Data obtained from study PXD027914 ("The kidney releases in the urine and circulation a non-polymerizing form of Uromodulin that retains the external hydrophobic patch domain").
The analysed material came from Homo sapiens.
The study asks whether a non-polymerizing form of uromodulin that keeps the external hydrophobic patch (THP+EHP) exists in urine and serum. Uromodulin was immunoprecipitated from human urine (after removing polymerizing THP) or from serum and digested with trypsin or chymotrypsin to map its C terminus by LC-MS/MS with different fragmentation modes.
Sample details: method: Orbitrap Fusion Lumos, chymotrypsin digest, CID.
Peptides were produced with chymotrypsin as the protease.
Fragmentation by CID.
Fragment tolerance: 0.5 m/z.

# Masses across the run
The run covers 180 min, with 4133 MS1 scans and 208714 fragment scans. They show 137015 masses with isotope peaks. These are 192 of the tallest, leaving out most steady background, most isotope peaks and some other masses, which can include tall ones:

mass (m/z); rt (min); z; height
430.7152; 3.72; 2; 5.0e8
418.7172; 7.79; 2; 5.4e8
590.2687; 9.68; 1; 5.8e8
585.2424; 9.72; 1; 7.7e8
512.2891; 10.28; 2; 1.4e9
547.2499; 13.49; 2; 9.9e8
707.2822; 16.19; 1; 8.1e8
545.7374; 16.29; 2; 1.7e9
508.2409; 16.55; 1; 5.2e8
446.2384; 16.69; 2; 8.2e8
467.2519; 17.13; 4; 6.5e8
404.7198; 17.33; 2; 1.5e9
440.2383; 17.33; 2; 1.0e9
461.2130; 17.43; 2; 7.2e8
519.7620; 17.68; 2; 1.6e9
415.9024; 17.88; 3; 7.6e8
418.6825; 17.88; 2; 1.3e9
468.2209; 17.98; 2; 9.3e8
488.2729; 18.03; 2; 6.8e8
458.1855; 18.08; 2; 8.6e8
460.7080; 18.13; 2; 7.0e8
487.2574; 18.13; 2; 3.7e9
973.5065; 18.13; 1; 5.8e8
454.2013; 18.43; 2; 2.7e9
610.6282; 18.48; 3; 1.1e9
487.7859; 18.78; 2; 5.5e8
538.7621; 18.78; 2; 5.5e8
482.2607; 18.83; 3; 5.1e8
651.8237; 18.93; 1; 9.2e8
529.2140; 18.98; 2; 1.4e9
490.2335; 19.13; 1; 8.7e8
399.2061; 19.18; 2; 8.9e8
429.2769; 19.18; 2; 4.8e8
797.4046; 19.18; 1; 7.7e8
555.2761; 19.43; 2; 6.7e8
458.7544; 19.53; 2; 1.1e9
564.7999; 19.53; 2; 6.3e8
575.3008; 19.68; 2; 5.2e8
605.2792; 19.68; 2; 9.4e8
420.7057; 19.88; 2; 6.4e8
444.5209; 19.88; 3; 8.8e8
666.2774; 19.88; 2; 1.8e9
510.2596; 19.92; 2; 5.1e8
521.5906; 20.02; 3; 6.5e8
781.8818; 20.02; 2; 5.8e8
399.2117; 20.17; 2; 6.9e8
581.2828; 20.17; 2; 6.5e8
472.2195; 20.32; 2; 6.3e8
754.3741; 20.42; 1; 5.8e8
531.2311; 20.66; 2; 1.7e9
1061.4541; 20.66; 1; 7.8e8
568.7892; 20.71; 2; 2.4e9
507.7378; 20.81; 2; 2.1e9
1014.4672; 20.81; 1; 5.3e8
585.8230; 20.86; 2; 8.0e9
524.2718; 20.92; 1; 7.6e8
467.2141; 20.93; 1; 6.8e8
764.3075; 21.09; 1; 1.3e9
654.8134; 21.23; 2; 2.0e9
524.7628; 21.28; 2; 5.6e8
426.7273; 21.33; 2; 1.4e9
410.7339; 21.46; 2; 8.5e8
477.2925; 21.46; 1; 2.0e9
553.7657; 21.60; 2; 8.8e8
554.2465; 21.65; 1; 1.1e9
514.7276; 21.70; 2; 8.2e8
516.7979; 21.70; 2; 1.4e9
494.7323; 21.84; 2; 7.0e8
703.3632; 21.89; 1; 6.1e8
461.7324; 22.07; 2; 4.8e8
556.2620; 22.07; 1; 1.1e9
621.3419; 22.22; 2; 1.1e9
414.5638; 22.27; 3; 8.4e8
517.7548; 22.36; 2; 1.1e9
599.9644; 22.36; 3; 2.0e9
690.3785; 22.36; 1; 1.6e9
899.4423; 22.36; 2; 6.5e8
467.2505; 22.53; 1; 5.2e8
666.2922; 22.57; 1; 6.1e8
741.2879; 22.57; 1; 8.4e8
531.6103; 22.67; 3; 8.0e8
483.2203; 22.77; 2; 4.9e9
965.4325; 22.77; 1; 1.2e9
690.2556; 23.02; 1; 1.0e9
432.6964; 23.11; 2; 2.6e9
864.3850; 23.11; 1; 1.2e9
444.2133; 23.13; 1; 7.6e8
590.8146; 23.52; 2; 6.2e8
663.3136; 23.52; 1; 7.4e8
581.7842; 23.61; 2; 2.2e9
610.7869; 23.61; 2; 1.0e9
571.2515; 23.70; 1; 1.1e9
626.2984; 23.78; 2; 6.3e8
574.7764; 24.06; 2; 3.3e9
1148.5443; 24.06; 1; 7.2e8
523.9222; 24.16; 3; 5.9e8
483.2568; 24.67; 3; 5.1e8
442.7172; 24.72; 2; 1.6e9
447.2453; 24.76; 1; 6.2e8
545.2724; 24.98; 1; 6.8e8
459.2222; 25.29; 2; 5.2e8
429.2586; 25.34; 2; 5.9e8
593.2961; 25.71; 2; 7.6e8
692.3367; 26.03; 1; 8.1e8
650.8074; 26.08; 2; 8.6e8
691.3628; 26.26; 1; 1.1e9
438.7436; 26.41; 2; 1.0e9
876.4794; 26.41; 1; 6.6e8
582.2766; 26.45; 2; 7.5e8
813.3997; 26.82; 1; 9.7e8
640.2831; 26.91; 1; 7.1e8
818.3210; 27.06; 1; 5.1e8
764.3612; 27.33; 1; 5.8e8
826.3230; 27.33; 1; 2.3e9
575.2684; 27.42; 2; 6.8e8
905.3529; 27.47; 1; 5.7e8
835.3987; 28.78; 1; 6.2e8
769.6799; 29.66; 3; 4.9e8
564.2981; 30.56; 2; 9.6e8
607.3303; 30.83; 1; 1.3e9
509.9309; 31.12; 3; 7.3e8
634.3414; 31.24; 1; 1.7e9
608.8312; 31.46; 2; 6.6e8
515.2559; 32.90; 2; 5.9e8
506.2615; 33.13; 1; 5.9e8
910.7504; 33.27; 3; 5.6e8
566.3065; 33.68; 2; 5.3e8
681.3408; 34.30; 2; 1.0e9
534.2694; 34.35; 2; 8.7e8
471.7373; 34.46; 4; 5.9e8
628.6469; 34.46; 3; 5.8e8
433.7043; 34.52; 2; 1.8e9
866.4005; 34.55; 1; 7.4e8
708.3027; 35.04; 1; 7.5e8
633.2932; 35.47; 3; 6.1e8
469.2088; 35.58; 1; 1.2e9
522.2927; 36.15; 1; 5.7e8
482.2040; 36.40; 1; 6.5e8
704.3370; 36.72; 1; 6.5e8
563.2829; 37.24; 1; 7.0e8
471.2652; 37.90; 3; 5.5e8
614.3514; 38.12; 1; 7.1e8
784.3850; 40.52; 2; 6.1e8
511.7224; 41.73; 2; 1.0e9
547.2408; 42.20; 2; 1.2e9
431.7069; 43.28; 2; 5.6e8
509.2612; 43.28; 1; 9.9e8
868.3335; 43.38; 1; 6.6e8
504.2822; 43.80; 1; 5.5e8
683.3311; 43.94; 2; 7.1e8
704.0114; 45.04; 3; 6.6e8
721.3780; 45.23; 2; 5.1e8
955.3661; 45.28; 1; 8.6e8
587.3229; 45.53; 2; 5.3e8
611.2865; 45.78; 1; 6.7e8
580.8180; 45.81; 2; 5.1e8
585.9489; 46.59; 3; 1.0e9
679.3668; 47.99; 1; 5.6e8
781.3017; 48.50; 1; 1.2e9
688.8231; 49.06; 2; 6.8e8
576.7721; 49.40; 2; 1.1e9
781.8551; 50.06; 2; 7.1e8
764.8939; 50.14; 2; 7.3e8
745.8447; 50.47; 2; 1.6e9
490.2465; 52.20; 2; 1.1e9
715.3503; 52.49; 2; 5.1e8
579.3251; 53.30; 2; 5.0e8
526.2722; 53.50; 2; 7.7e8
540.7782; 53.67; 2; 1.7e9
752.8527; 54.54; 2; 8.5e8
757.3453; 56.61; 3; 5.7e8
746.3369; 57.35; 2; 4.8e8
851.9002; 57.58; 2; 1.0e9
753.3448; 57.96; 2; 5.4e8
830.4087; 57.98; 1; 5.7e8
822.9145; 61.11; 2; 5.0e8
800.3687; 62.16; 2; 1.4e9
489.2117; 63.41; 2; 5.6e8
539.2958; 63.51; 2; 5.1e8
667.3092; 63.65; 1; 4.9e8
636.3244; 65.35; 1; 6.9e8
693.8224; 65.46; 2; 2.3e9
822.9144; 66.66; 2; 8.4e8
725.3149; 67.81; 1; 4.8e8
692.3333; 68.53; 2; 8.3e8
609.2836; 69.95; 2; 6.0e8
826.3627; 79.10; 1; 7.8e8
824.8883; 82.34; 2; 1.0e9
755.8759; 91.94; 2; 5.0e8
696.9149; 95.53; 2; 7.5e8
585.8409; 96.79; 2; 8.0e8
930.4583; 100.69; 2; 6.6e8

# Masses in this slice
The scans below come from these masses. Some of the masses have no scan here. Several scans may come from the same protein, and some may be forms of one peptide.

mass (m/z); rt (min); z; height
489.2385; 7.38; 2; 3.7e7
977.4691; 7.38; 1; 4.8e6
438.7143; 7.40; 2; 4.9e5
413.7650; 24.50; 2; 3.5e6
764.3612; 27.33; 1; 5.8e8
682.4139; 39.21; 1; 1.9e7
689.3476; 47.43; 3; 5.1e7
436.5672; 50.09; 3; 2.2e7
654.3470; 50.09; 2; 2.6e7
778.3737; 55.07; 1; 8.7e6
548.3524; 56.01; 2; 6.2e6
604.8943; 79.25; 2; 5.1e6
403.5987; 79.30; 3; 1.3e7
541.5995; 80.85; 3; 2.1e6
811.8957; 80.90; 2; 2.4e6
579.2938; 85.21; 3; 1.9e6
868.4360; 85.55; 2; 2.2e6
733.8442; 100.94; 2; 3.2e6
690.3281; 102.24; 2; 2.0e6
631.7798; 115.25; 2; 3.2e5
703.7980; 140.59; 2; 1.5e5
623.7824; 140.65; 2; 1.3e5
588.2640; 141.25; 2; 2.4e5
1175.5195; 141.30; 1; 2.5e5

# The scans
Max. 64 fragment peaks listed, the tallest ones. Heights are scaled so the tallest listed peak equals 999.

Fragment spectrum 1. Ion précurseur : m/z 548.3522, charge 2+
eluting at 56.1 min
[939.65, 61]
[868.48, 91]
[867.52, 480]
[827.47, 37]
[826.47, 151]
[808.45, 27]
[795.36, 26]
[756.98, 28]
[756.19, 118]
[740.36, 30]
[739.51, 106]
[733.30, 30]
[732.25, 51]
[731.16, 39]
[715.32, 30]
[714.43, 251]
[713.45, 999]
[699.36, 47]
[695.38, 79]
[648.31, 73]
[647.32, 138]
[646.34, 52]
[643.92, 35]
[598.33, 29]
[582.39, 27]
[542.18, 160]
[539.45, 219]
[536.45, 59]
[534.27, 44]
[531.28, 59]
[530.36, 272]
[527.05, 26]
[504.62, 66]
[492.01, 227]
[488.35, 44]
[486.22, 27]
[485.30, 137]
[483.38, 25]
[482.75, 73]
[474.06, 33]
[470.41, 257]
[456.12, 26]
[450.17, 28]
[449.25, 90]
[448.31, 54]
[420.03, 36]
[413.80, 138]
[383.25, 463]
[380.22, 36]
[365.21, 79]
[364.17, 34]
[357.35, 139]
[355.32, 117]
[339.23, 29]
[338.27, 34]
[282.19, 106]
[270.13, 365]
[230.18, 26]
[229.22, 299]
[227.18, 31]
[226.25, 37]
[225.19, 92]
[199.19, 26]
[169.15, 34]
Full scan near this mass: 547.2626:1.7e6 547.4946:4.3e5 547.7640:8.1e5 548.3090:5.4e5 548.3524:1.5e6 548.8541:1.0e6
Candidate: GVLLPKMKPL
Est. probability: 99%
Protein: Beta-galactosidase (GLB1, P16278)
Assignments:
- 229.22: y2
- 488.35: y4
- 713.45: y6
- 826.47: y7
- 413.80: y7^2
- 939.65: y8
- 470.41: y8^2
- 270.13: b3
- 383.25: b4
- 739.51: b7
- 867.52: b8
- 598.33: y5-H2O
- 695.38: y6-H2O
- 365.21: b4-H2O
- 355.32: a4
- 357.35: y3 or y6^2
- 539.45: prec-H2O^2
- 714.43: y6+i
- 740.36: b7+i
- 827.47: y7+i
- 868.48: b8+i

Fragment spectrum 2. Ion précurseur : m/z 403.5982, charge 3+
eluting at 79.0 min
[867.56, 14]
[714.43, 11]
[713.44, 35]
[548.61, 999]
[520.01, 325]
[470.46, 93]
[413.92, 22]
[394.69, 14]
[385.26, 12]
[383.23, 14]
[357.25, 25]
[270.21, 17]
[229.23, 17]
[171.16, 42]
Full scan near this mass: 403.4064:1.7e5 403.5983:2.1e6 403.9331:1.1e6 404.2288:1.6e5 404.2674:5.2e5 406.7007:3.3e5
Relative to scan 1, the neutral mass is about 113.08 Da heavier. The peaks in common include that scan's y2, y6, y7^2 and y8^2.
Candidate: LGVLLPKMKPL
Est. probability: 99%
Protein: Beta-galactosidase (GLB1, P16278)
Assignments:
- 229.23: y2
- 713.44: y6
- 413.92: y7^2
- 470.46: y8^2
- 520.01: y9^2
- 548.61: y10^2
- 171.16: b2
- 270.21: b3
- 714.43: y6+i

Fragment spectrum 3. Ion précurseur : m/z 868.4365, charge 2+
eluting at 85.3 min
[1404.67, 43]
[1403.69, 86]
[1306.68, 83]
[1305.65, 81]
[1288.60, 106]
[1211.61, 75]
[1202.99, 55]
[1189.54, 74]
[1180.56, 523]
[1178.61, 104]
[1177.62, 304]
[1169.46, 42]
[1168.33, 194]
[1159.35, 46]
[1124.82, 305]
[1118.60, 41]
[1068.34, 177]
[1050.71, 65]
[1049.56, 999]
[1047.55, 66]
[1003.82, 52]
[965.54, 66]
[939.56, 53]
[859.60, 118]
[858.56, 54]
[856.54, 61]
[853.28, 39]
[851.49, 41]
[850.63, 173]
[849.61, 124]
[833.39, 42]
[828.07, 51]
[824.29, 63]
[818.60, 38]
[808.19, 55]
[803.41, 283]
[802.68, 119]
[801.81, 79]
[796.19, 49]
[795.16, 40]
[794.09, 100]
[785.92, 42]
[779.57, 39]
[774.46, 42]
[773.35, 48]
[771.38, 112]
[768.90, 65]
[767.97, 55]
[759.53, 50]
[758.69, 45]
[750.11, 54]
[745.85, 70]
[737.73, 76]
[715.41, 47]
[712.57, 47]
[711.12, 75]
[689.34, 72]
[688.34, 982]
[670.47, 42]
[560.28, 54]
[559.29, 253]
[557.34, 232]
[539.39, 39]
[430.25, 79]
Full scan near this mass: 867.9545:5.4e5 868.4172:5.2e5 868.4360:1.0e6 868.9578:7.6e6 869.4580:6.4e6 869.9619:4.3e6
Candidate: LRSSDPDYLAAVDKW
Est. probability: 99%
Protein: Beta-galactosidase (GLB1, P16278)
Assignments:
- 689.34: y6
- 965.54: y8
- 1177.62: y10
- 559.29: b5
- 771.38: b7
- 1047.55: b9
- 1118.60: b10
- 1189.54: b11
- 1288.60: b12
- 1403.69: b13
- 430.25: y3-H2O
- 859.60: prec-H2O^2
- 560.28: b5+i
- 1178.61: y10+i
- 1404.67: b13+i

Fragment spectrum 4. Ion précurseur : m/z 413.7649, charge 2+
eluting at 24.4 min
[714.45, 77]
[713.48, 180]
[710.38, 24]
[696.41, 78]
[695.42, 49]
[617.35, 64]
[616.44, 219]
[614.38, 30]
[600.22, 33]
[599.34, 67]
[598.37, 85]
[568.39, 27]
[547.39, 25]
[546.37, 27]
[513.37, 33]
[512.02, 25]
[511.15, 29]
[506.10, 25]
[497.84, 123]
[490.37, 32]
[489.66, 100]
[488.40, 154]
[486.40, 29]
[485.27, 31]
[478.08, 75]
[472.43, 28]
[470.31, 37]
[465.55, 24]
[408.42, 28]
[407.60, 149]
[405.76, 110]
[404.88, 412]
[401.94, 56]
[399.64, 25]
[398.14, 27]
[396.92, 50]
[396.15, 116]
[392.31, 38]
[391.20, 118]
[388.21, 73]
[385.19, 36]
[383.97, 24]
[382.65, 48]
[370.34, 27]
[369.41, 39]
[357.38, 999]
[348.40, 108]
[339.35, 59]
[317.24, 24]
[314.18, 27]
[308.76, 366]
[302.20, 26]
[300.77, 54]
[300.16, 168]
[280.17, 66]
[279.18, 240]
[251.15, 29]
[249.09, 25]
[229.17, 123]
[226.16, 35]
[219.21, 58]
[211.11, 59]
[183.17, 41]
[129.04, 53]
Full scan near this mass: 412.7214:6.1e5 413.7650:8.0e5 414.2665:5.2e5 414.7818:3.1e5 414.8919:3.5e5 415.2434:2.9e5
Relative to scan 1, this peptide measures about 269.17 Da lighter. The peaks in common include scan 1's y2, y4 and y6. Shifted by that mass: scan 1's b7 to 470.31 (b4 here), b8 to 598.37 (b5 here).
Candidate: LPKMKPL
Est. probability: 99%
Protein: Beta-galactosidase (GLB1, P16278)
Assignments:
- 229.17: y2
- 488.40: y4
- 616.44: y5
- 308.76: y5^2
- 713.48: y6
- 470.31: b4
- 598.37: b5
- 695.42: b6
- 696.41: y6-NH3
- 183.17: a2
- 357.38: y3 or y6^2
- 404.88: prec-H2O^2
- 617.35: y5+i
- 714.45: y6+i

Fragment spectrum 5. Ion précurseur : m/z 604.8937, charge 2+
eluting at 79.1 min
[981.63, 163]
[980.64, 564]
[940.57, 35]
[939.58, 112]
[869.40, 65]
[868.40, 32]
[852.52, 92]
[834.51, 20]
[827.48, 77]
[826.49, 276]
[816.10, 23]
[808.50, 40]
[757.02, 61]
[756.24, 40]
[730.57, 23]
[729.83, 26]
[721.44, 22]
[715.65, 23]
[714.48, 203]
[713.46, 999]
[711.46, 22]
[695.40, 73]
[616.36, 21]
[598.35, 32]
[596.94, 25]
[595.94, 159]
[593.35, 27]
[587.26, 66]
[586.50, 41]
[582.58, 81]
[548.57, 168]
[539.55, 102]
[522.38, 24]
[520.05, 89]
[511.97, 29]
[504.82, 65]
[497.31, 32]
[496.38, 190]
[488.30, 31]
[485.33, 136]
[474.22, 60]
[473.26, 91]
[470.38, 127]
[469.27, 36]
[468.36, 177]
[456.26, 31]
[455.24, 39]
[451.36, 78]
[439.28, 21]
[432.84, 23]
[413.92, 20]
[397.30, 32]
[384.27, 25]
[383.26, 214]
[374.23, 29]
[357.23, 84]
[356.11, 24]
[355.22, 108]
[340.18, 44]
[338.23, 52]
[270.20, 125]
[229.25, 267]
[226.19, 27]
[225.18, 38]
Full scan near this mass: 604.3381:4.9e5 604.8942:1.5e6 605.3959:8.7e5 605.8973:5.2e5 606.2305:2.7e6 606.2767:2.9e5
Same neutral mass as scan 2, in a different charge state and at about the same time. Shared peaks include that scan's b3, y2, y6, y9^2 and y10^2.
Candidate: LGVLLPKMKPL
Est. probability: 99%
Protein: Beta-galactosidase (GLB1, P16278)
Assignments:
- 229.25: y2
- 357.23: y3
- 488.30: y4
- 616.36: y5
- 713.46: y6
- 826.49: y7
- 939.58: y8
- 520.05: y9^2
- 548.57: y10^2
- 270.20: b3
- 383.26: b4
- 496.38: b5
- 593.35: b6
- 721.44: b7
- 852.52: b8
- 980.64: b9
- 340.18: y3-NH3
- 598.35: y5-H2O
- 695.40: y6-H2O
- 808.50: y7-H2O
- 834.51: b8-H2O
- 355.22: a4
- 468.36: a5
- 470.38: y8^2 or y4-H2O
- 595.94: prec-H2O^2
- 384.27: b4+i
- 497.31: b5+i
- 714.48: y6+i
- 827.48: y7+i
- 940.57: y8+i
- 981.63: b9+i

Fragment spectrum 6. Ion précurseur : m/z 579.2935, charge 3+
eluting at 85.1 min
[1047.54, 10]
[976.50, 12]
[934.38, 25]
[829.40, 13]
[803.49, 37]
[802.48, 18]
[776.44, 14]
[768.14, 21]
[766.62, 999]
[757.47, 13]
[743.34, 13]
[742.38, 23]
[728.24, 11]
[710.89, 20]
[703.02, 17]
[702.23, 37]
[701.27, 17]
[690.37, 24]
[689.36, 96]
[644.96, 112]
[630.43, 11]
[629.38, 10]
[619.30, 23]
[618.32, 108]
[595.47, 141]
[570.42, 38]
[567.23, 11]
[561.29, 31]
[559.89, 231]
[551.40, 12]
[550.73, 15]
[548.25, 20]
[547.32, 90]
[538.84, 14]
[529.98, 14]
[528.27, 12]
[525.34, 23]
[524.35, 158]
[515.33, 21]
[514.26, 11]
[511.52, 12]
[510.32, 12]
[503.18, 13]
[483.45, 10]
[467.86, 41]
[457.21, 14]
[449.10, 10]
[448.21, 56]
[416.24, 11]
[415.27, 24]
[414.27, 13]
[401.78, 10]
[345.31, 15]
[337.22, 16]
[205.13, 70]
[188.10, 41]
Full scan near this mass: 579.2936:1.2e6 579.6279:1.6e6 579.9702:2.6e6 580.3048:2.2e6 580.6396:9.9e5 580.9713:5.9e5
Candidate: LRSSDPDYLAAVDKW
Est. probability: 99%
Protein: Beta-galactosidase (GLB1, P16278)
Assignments:
- 205.13: y1
- 448.21: y3
- 547.32: y4
- 618.32: y5
- 689.36: y6
- 802.48: y7
- 934.38: b8
- 467.86: b8^2
- 1047.54: b9
- 524.35: b9^2
- 559.89: b10^2
- 595.47: b11^2
- 644.96: b12^2
- 702.23: b13^2
- 766.62: b14^2
- 515.33: b9-H2O^2
- 449.10: y3+i
- 548.25: y4+i
- 619.30: y5+i

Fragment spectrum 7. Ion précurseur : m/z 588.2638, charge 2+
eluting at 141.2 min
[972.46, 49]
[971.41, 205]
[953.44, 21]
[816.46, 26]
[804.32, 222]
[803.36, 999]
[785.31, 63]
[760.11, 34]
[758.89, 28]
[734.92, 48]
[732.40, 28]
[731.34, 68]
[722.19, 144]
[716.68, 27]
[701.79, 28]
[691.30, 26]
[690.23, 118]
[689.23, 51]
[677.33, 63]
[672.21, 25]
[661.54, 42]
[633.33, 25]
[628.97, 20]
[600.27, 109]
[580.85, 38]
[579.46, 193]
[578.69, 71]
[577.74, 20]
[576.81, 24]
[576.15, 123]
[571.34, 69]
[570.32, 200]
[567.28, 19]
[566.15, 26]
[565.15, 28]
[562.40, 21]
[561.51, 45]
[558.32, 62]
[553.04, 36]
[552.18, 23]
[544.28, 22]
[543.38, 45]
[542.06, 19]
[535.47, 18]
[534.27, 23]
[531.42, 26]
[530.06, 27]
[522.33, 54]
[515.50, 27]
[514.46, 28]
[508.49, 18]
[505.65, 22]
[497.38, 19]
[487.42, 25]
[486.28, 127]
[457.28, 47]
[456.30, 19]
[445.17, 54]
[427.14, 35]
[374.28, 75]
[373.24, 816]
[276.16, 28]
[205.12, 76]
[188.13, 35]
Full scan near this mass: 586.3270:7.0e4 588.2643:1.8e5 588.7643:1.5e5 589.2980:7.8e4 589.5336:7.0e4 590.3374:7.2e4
Candidate: EWEMGGLPAW
Est. probability: 99%
Protein: Beta-galactosidase (GLB1, P16278)
Assignments:
- 205.12: y1
- 276.16: y2
- 373.24: y3
- 486.28: y4
- 543.38: y5
- 600.27: y6
- 731.34: y7
- 445.17: b3
- 576.15: b4
- 633.33: b5
- 690.23: b6
- 803.36: b7
- 971.41: b9
- 427.14: b3-H2O
- 672.21: b6-H2O
- 785.31: b7-H2O
- 953.44: b9-H2O
- 579.46: prec-H2O^2
- 374.28: y3+i
- 487.42: y4+i
- 691.30: b6+i
- 732.40: y7+i
- 804.32: b7+i
- 972.46: b9+i

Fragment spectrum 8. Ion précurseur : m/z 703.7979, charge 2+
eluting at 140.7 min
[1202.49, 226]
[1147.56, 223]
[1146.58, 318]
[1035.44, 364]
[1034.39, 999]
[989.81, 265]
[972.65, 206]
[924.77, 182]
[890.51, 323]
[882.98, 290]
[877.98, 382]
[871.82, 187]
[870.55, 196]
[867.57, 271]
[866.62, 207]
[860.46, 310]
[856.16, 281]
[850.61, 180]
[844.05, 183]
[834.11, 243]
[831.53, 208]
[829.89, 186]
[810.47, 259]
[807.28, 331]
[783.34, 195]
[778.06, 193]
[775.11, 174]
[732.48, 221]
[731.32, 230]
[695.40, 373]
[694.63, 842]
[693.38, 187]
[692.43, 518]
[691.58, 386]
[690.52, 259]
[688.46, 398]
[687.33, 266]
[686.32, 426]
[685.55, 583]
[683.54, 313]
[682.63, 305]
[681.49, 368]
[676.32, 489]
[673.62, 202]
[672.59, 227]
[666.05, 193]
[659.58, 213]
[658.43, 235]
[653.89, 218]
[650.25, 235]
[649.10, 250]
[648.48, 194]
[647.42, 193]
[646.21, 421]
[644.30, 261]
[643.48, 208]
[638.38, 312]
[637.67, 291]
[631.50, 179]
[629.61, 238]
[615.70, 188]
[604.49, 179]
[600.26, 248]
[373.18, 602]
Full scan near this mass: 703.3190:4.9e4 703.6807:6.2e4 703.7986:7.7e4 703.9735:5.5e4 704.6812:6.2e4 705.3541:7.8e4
Relative to scan 7, this peptide measures about 231.07 Da heavier. Shared peaks include scan 7's y3, y6 and y7. Moved by the same mass: that scan's b3 to 676.32 (b5 here), b4 to 807.28 (b6 here), b7 to 1034.39 (b9 here), b9 to 1202.49 (b11 here).
Candidate: C(+57.02)AEWEMGGLPAW
Est. probability: 85%
Other possibilities: another sequence or form, probability 15%
Protein: Beta-galactosidase (GLB1, P16278)
Assignments:
- 373.18: y3
- 600.26: y6
- 731.32: y7
- 860.46: y8
- 676.32: b5
- 807.28: b6
- 1034.39: b9
- 1202.49: b11
- 694.63: prec-H2O^2
- 1035.44: b9+i

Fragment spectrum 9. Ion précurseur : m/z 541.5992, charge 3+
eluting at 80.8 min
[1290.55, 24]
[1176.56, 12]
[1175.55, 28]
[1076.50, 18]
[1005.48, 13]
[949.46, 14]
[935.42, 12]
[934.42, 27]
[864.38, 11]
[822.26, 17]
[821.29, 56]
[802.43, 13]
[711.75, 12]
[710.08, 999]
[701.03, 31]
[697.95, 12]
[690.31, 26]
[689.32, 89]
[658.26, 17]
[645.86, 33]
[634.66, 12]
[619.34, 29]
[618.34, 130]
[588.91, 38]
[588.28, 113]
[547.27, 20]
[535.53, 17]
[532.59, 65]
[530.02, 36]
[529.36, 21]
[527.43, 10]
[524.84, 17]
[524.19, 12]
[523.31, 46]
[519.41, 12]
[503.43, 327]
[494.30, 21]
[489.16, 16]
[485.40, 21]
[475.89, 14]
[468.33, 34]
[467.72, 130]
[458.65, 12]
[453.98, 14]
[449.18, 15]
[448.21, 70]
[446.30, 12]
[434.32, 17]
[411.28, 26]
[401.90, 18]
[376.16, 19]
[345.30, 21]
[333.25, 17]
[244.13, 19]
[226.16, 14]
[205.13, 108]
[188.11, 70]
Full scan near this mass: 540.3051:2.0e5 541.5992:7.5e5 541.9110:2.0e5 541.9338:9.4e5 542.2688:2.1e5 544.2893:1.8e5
Compared with scan 3, this peptide measures about 113.08 Da lighter. The peaks in common include scan 3's y6. Shifted by that mass: scan 3's b9 to 934.42 (b8 here), b10 to 1005.48 (b9 here), b11 to 1076.50 (b10 here), b12 to 1175.55 (b11 here), b13 to 1290.55 (b12 here).
Candidate: RSSDPDYLAAVDKW
Est. probability: 99%
Protein: Beta-galactosidase (GLB1, P16278)
Assignments:
- 205.13: y1
- 448.21: y3
- 547.27: y4
- 618.34: y5
- 689.32: y6
- 345.30: y6^2
- 802.43: y7
- 821.29: b7
- 411.28: b7^2
- 934.42: b8
- 467.72: b8^2
- 1005.48: b9
- 503.43: b9^2
- 1076.50: b10
- 1175.55: b11
- 588.28: b11^2
- 1290.55: b12
- 645.86: b12^2
- 710.08: b13^2
- 529.36: y4-H2O
- 494.30: b9-H2O^2
- 701.03: b13-H2O^2
- 449.18: y3+i
- 619.34: y5+i
- 822.26: b7+i
- 935.42: b8+i
- 1176.56: b11+i

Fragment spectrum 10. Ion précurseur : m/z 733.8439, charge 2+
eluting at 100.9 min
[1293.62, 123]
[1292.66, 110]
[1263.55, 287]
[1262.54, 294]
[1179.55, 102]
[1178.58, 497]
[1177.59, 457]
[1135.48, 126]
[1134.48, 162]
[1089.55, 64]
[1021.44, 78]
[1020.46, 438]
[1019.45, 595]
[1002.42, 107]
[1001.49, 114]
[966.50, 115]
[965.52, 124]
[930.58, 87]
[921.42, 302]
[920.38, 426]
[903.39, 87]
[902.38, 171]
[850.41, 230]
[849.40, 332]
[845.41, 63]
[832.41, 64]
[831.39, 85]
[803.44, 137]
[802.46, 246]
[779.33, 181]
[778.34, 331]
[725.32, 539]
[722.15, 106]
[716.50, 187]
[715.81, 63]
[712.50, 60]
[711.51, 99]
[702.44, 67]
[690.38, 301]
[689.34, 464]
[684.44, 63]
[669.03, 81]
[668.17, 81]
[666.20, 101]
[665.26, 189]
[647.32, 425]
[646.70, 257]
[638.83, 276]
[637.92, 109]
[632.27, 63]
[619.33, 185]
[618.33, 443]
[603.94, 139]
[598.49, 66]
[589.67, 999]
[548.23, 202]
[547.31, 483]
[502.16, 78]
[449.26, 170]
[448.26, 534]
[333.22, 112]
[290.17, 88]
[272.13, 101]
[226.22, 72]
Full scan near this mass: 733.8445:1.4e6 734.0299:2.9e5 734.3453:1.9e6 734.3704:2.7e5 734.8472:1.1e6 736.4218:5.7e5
Compared with scan 9, this peptide measures about 156.10 Da lighter. The peaks in common include that scan's y3, y4, y5, y6 and y7. Moved by the same mass: that scan's b7 to 665.26 (b6 here), b8 to 778.34 (b7 here), b9 to 849.40 (b8 here), b10 to 920.38 (b9 here), b11 to 1019.45 (b10 here).
Candidate: SSDPDYLAAVDKW
Est. probability: 99%
Protein: Beta-galactosidase (GLB1, P16278)
Assignments:
- 333.22: y2
- 448.26: y3
- 547.31: y4
- 618.33: y5
- 689.34: y6
- 802.46: y7
- 965.52: y8
- 1177.59: y10
- 589.67: y10^2
- 1292.66: y11
- 290.17: b3
- 502.16: b5
- 665.26: b6
- 778.34: b7
- 849.40: b8
- 920.38: b9
- 1019.45: b10
- 1134.48: b11
- 1262.54: b12
- 637.92: y11-H2O^2
- 272.13: b3-H2O
- 831.39: b8-H2O
- 902.38: b9-H2O
- 1001.49: b10-H2O
- 725.32: prec-H2O^2
- 449.26: y3+i
- 548.23: y4+i
- 619.33: y5+i
- 666.20: b6+i
- 779.33: b7+i
- 803.44: y7+i
- 850.41: b8+i
- 903.39: b9-H2O+i
- 921.42: b9+i
- 1020.46: b10+i
- 1135.48: b11+i
- 1263.55: b12+i

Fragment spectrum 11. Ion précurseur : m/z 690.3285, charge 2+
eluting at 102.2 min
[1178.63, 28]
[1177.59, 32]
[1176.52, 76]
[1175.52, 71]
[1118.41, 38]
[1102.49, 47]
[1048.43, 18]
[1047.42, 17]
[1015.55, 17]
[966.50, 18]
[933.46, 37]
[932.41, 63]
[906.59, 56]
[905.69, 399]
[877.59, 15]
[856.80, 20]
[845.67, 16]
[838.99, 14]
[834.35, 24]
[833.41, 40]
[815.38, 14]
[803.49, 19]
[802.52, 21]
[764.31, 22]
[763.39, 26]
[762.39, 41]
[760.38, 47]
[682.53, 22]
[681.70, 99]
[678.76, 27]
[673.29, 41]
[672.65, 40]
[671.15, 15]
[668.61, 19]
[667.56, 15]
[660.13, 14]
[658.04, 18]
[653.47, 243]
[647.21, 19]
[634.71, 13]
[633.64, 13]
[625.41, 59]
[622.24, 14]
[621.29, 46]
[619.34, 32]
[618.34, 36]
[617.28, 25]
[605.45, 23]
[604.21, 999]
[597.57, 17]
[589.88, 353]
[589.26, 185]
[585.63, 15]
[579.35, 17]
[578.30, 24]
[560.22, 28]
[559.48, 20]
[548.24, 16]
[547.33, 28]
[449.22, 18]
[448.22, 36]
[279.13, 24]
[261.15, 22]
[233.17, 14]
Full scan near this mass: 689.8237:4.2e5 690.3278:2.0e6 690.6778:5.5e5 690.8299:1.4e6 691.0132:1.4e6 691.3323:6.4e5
Compared with scan 10, this peptide measures about 87.03 Da lighter. Shared peaks include scan 10's y3, y4, y5, y7 and y10^2. Moved by the same mass: that scan's b6 to 578.30 (b5 here), b8 to 762.39 (b7 here), b9 to 833.41 (b8 here), b10 to 932.41 (b9 here), b11 to 1047.42 (b10 here).
Candidate: SDPDYLAAVDKW
Est. probability: 99%
Protein: Beta-galactosidase (GLB1, P16278)
Assignments:
- 448.22: y3
- 547.33: y4
- 618.34: y5
- 802.52: y7
- 589.26: y10^2
- 578.30: b5
- 762.39: b7
- 833.41: b8
- 932.41: b9
- 1047.42: b10
- 1175.52: b11
- 560.22: b5-H2O
- 673.29: b6-H2O
- 763.39: b7+i
- 834.35: b8+i
- 933.46: b9+i

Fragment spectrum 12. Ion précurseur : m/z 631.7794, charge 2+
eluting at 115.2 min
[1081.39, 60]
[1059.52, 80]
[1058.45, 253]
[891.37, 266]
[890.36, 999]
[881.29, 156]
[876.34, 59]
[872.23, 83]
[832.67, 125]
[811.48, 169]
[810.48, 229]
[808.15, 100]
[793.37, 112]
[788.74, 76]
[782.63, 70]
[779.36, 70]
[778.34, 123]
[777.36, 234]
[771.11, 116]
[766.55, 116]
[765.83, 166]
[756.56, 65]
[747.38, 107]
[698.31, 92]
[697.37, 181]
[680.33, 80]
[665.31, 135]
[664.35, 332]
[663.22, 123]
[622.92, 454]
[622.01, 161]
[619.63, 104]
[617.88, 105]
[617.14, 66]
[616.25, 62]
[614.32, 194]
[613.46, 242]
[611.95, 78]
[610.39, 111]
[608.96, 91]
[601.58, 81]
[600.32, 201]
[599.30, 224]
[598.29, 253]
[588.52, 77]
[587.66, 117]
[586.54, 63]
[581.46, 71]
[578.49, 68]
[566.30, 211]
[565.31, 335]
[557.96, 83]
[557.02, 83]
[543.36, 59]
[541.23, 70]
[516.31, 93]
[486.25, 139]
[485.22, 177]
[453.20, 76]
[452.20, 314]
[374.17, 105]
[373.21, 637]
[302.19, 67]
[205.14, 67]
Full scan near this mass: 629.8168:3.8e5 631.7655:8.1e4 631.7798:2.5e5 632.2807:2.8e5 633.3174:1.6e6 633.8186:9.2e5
Against scan 7, the neutral mass is about 87.03 Da heavier. Recurring here: scan 7's y1, y3, y4, y5 and y6. Moved by the same mass: scan 7's b4 to 663.22 (b5 here), b6 to 777.36 (b7 here), b7 to 890.36 (b8 here), b9 to 1058.45 (b10 here).
Candidate: AEWEM(+15.99)GGLPAW
Est. probability: 99%
Protein: Beta-galactosidase (GLB1, P16278)
Assignments:
- 205.14: y1
- 373.21: y3
- 486.25: y4
- 543.36: y5
- 600.32: y6
- 747.38: y7
- 876.34: y8
- 516.31: b4
- 663.22: b5
- 777.36: b7
- 890.36: b8
- 1058.45: b10
- 622.92: prec-H2O^2
- 374.17: y3+i
- 778.34: b7+i
- 891.37: b8+i
- 1059.52: b10+i

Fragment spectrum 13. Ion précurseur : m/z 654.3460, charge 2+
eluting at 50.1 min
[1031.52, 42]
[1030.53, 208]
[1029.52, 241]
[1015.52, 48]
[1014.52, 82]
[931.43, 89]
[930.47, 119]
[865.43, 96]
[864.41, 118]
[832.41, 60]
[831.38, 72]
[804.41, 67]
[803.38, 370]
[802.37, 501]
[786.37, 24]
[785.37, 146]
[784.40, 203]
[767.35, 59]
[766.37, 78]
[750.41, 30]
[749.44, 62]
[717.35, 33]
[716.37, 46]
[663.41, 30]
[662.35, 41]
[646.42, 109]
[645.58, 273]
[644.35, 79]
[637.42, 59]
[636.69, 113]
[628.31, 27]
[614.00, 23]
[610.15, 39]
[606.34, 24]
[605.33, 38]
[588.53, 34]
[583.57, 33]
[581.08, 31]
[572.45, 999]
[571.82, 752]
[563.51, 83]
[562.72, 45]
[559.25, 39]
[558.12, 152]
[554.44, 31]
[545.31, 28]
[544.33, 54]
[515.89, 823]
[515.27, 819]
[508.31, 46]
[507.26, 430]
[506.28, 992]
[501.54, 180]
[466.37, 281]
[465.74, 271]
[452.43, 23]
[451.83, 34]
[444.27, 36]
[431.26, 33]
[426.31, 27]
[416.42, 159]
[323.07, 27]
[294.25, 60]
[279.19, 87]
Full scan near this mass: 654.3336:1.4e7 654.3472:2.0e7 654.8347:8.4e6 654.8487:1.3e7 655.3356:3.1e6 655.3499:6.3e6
Candidate: RHHLGDDVVLF
Est. probability: 99%
Protein: Beta-galactosidase (GLB1, P16278)
Assignments:
- 279.19: y2
- 1014.52: y9
- 294.25: b2
- 431.26: b3
- 544.33: b4
- 716.37: b6
- 831.38: b7
- 416.42: b7^2
- 930.47: b8
- 465.74: b8^2
- 1029.52: b9
- 515.27: b9^2
- 571.82: b10^2
- 645.58: prec-H2O^2
- 931.43: b8+i
- 1015.52: y9+i

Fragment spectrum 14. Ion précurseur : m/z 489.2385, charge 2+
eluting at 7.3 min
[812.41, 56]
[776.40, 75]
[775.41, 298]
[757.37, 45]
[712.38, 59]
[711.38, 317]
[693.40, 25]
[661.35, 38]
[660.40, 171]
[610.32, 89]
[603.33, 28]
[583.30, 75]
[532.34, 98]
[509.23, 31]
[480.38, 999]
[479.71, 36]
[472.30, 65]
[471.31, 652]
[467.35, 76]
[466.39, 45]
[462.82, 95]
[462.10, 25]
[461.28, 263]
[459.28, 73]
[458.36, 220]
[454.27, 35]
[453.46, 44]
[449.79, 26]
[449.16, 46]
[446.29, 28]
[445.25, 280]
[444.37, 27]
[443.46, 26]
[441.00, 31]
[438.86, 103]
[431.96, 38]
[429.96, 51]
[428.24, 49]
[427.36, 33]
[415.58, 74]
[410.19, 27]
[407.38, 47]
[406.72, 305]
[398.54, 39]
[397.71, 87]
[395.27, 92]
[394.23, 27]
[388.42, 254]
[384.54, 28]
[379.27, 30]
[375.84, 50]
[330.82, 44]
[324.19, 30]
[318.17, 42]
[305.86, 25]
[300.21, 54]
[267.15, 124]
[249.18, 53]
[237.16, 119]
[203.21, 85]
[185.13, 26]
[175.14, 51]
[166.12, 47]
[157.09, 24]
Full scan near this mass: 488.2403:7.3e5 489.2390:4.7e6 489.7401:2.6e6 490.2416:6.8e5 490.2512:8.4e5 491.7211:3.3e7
Candidate: TTDGAHKTF
Est. probability: 99%
Protein: Beta-galactosidase (GLB1, P16278)
Assignments:
- 166.12: y1
- 267.15: y2
- 395.27: y3
- 532.34: y4
- 603.33: y5
- 660.40: y6
- 775.41: y7
- 388.42: y7^2
- 438.86: y8^2
- 203.21: b2
- 318.17: b3
- 583.30: b6
- 711.38: b7
- 812.41: b8
- 406.72: b8^2
- 249.18: y2-H2O
- 757.37: y7-H2O
- 185.13: b2-H2O
- 300.21: b3-H2O
- 428.24: b5-H2O
- 693.40: b7-H2O
- 175.14: a2
- 480.38: prec-H2O^2
- 661.35: y6+i
- 712.38: b7+i
- 776.40: y7+i

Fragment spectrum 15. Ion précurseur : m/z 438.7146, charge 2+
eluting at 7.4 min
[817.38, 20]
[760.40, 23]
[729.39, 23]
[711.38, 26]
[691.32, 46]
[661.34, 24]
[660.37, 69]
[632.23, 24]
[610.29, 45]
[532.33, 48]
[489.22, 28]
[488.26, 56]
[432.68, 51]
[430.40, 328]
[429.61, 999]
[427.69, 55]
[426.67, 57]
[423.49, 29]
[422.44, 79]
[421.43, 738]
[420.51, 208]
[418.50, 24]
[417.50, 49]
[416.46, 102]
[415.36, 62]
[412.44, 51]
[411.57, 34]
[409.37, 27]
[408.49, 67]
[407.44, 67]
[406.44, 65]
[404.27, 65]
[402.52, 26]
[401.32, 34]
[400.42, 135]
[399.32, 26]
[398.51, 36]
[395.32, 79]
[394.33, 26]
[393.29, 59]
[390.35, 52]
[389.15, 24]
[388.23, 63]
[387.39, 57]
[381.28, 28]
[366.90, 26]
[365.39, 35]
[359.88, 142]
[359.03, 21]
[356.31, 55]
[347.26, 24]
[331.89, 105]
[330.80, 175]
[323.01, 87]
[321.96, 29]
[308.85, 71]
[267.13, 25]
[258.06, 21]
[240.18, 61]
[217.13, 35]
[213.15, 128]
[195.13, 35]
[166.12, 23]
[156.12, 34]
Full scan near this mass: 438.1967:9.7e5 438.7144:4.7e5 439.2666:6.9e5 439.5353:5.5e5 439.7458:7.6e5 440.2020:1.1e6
Relative to scan 14, this peptide measures about 101.05 Da lighter. The two peak together, so the shorter may have broken off the longer in the ion source. The peaks in common include scan 14's y1, y2, y3, y4 and y6. Moved by the same mass: scan 14's b3 to 217.13 (b2 here), b7 to 610.29 (b6 here), b8 to 711.38 (b7 here).
Candidate: TDGAHKTF
Est. probability: 99%
Protein: Beta-galactosidase (GLB1, P16278)
Assignments:
- 166.12: y1
- 267.13: y2
- 395.32: y3
- 532.33: y4
- 660.37: y6
- 330.80: y6^2
- 217.13: b2
- 610.29: b6
- 711.38: b7
- 429.61: prec-H2O^2
- 661.34: y6+i

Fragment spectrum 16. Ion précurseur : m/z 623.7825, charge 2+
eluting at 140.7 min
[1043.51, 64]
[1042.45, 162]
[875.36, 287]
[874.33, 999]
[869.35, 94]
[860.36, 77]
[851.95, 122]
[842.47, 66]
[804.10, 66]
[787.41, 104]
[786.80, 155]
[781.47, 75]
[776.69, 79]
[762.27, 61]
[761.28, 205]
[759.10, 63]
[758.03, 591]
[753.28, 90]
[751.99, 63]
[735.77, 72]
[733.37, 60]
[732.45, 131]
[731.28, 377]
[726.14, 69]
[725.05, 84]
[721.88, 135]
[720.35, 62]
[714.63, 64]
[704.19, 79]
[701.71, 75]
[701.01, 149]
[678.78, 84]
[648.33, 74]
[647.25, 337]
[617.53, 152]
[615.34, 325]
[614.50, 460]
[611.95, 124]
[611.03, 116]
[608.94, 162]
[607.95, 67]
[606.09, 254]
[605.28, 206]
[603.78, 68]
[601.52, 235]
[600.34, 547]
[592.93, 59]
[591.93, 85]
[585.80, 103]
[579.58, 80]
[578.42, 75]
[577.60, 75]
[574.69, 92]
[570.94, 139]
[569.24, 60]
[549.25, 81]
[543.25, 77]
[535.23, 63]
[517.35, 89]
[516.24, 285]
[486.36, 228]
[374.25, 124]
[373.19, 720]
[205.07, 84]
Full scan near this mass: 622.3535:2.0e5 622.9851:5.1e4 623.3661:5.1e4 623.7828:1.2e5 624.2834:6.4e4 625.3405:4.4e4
Compared with scan 12, this peptide measures about 15.99 Da lighter. The peaks in common include that scan's b4, y1, y3, y4, y5 and y6. Moved by the same mass: scan 12's b5 to 647.25, b7 to 761.28, b8 to 874.33, b10 to 1042.45, y7 to 731.28.
Candidate: AEWEMGGLPAW
Est. probability: 99%
Protein: Beta-galactosidase (GLB1, P16278)
Assignments:
- 205.07: y1
- 373.19: y3
- 486.36: y4
- 543.25: y5
- 600.34: y6
- 731.28: y7
- 860.36: y8
- 516.24: b4
- 647.25: b5
- 704.19: b6
- 761.28: b7
- 874.33: b8
- 1042.45: b10
- 842.47: y8-H2O
- 614.50: prec-H2O^2
- 374.25: y3+i
- 517.35: b4+i
- 601.52: y6+i
- 648.33: b5+i
- 732.45: y7+i
- 762.27: b7+i
- 875.36: b8+i
- 1043.51: b10+i

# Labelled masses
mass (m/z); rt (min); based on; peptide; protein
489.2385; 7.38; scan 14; TTDGAHKTF; GLB1
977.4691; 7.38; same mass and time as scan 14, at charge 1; TTDGAHKTF; GLB1
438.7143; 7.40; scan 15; TDGAHKTF; GLB1
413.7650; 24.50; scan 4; LPKMKPL; GLB1
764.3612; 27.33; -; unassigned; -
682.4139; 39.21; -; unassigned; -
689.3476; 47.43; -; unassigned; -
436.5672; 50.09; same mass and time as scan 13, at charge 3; RHHLGDDVVLF; GLB1
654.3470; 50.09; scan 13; RHHLGDDVVLF; GLB1
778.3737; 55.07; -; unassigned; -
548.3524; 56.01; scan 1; GVLLPKMKPL; GLB1
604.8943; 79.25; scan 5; LGVLLPKMKPL; GLB1
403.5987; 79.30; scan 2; LGVLLPKMKPL; GLB1
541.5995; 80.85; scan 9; RSSDPDYLAAVDKW; GLB1
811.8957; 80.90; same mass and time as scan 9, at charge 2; RSSDPDYLAAVDKW; GLB1
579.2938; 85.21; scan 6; LRSSDPDYLAAVDKW; GLB1
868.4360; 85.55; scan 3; LRSSDPDYLAAVDKW; GLB1
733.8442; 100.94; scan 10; SSDPDYLAAVDKW; GLB1
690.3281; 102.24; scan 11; SDPDYLAAVDKW; GLB1
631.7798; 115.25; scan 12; AEWEM(+15.99)GGLPAW; GLB1
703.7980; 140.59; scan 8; C(+57.02)AEWEMGGLPAW; GLB1
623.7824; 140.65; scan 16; AEWEMGGLPAW; GLB1
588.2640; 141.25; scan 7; EWEMGGLPAW; GLB1
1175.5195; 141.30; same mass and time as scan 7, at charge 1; EWEMGGLPAW; GLB1

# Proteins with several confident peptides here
- Scans 1, 2, 3, 4, 5, 6, 7, 8, 9, 10, 11, 12, 13, 14, 15 and 16: 13 peptides of Beta-galactosidase (GLB1, P16278). These scans cover residues 127-138, 147-172 and 208-227 of its 677 residues.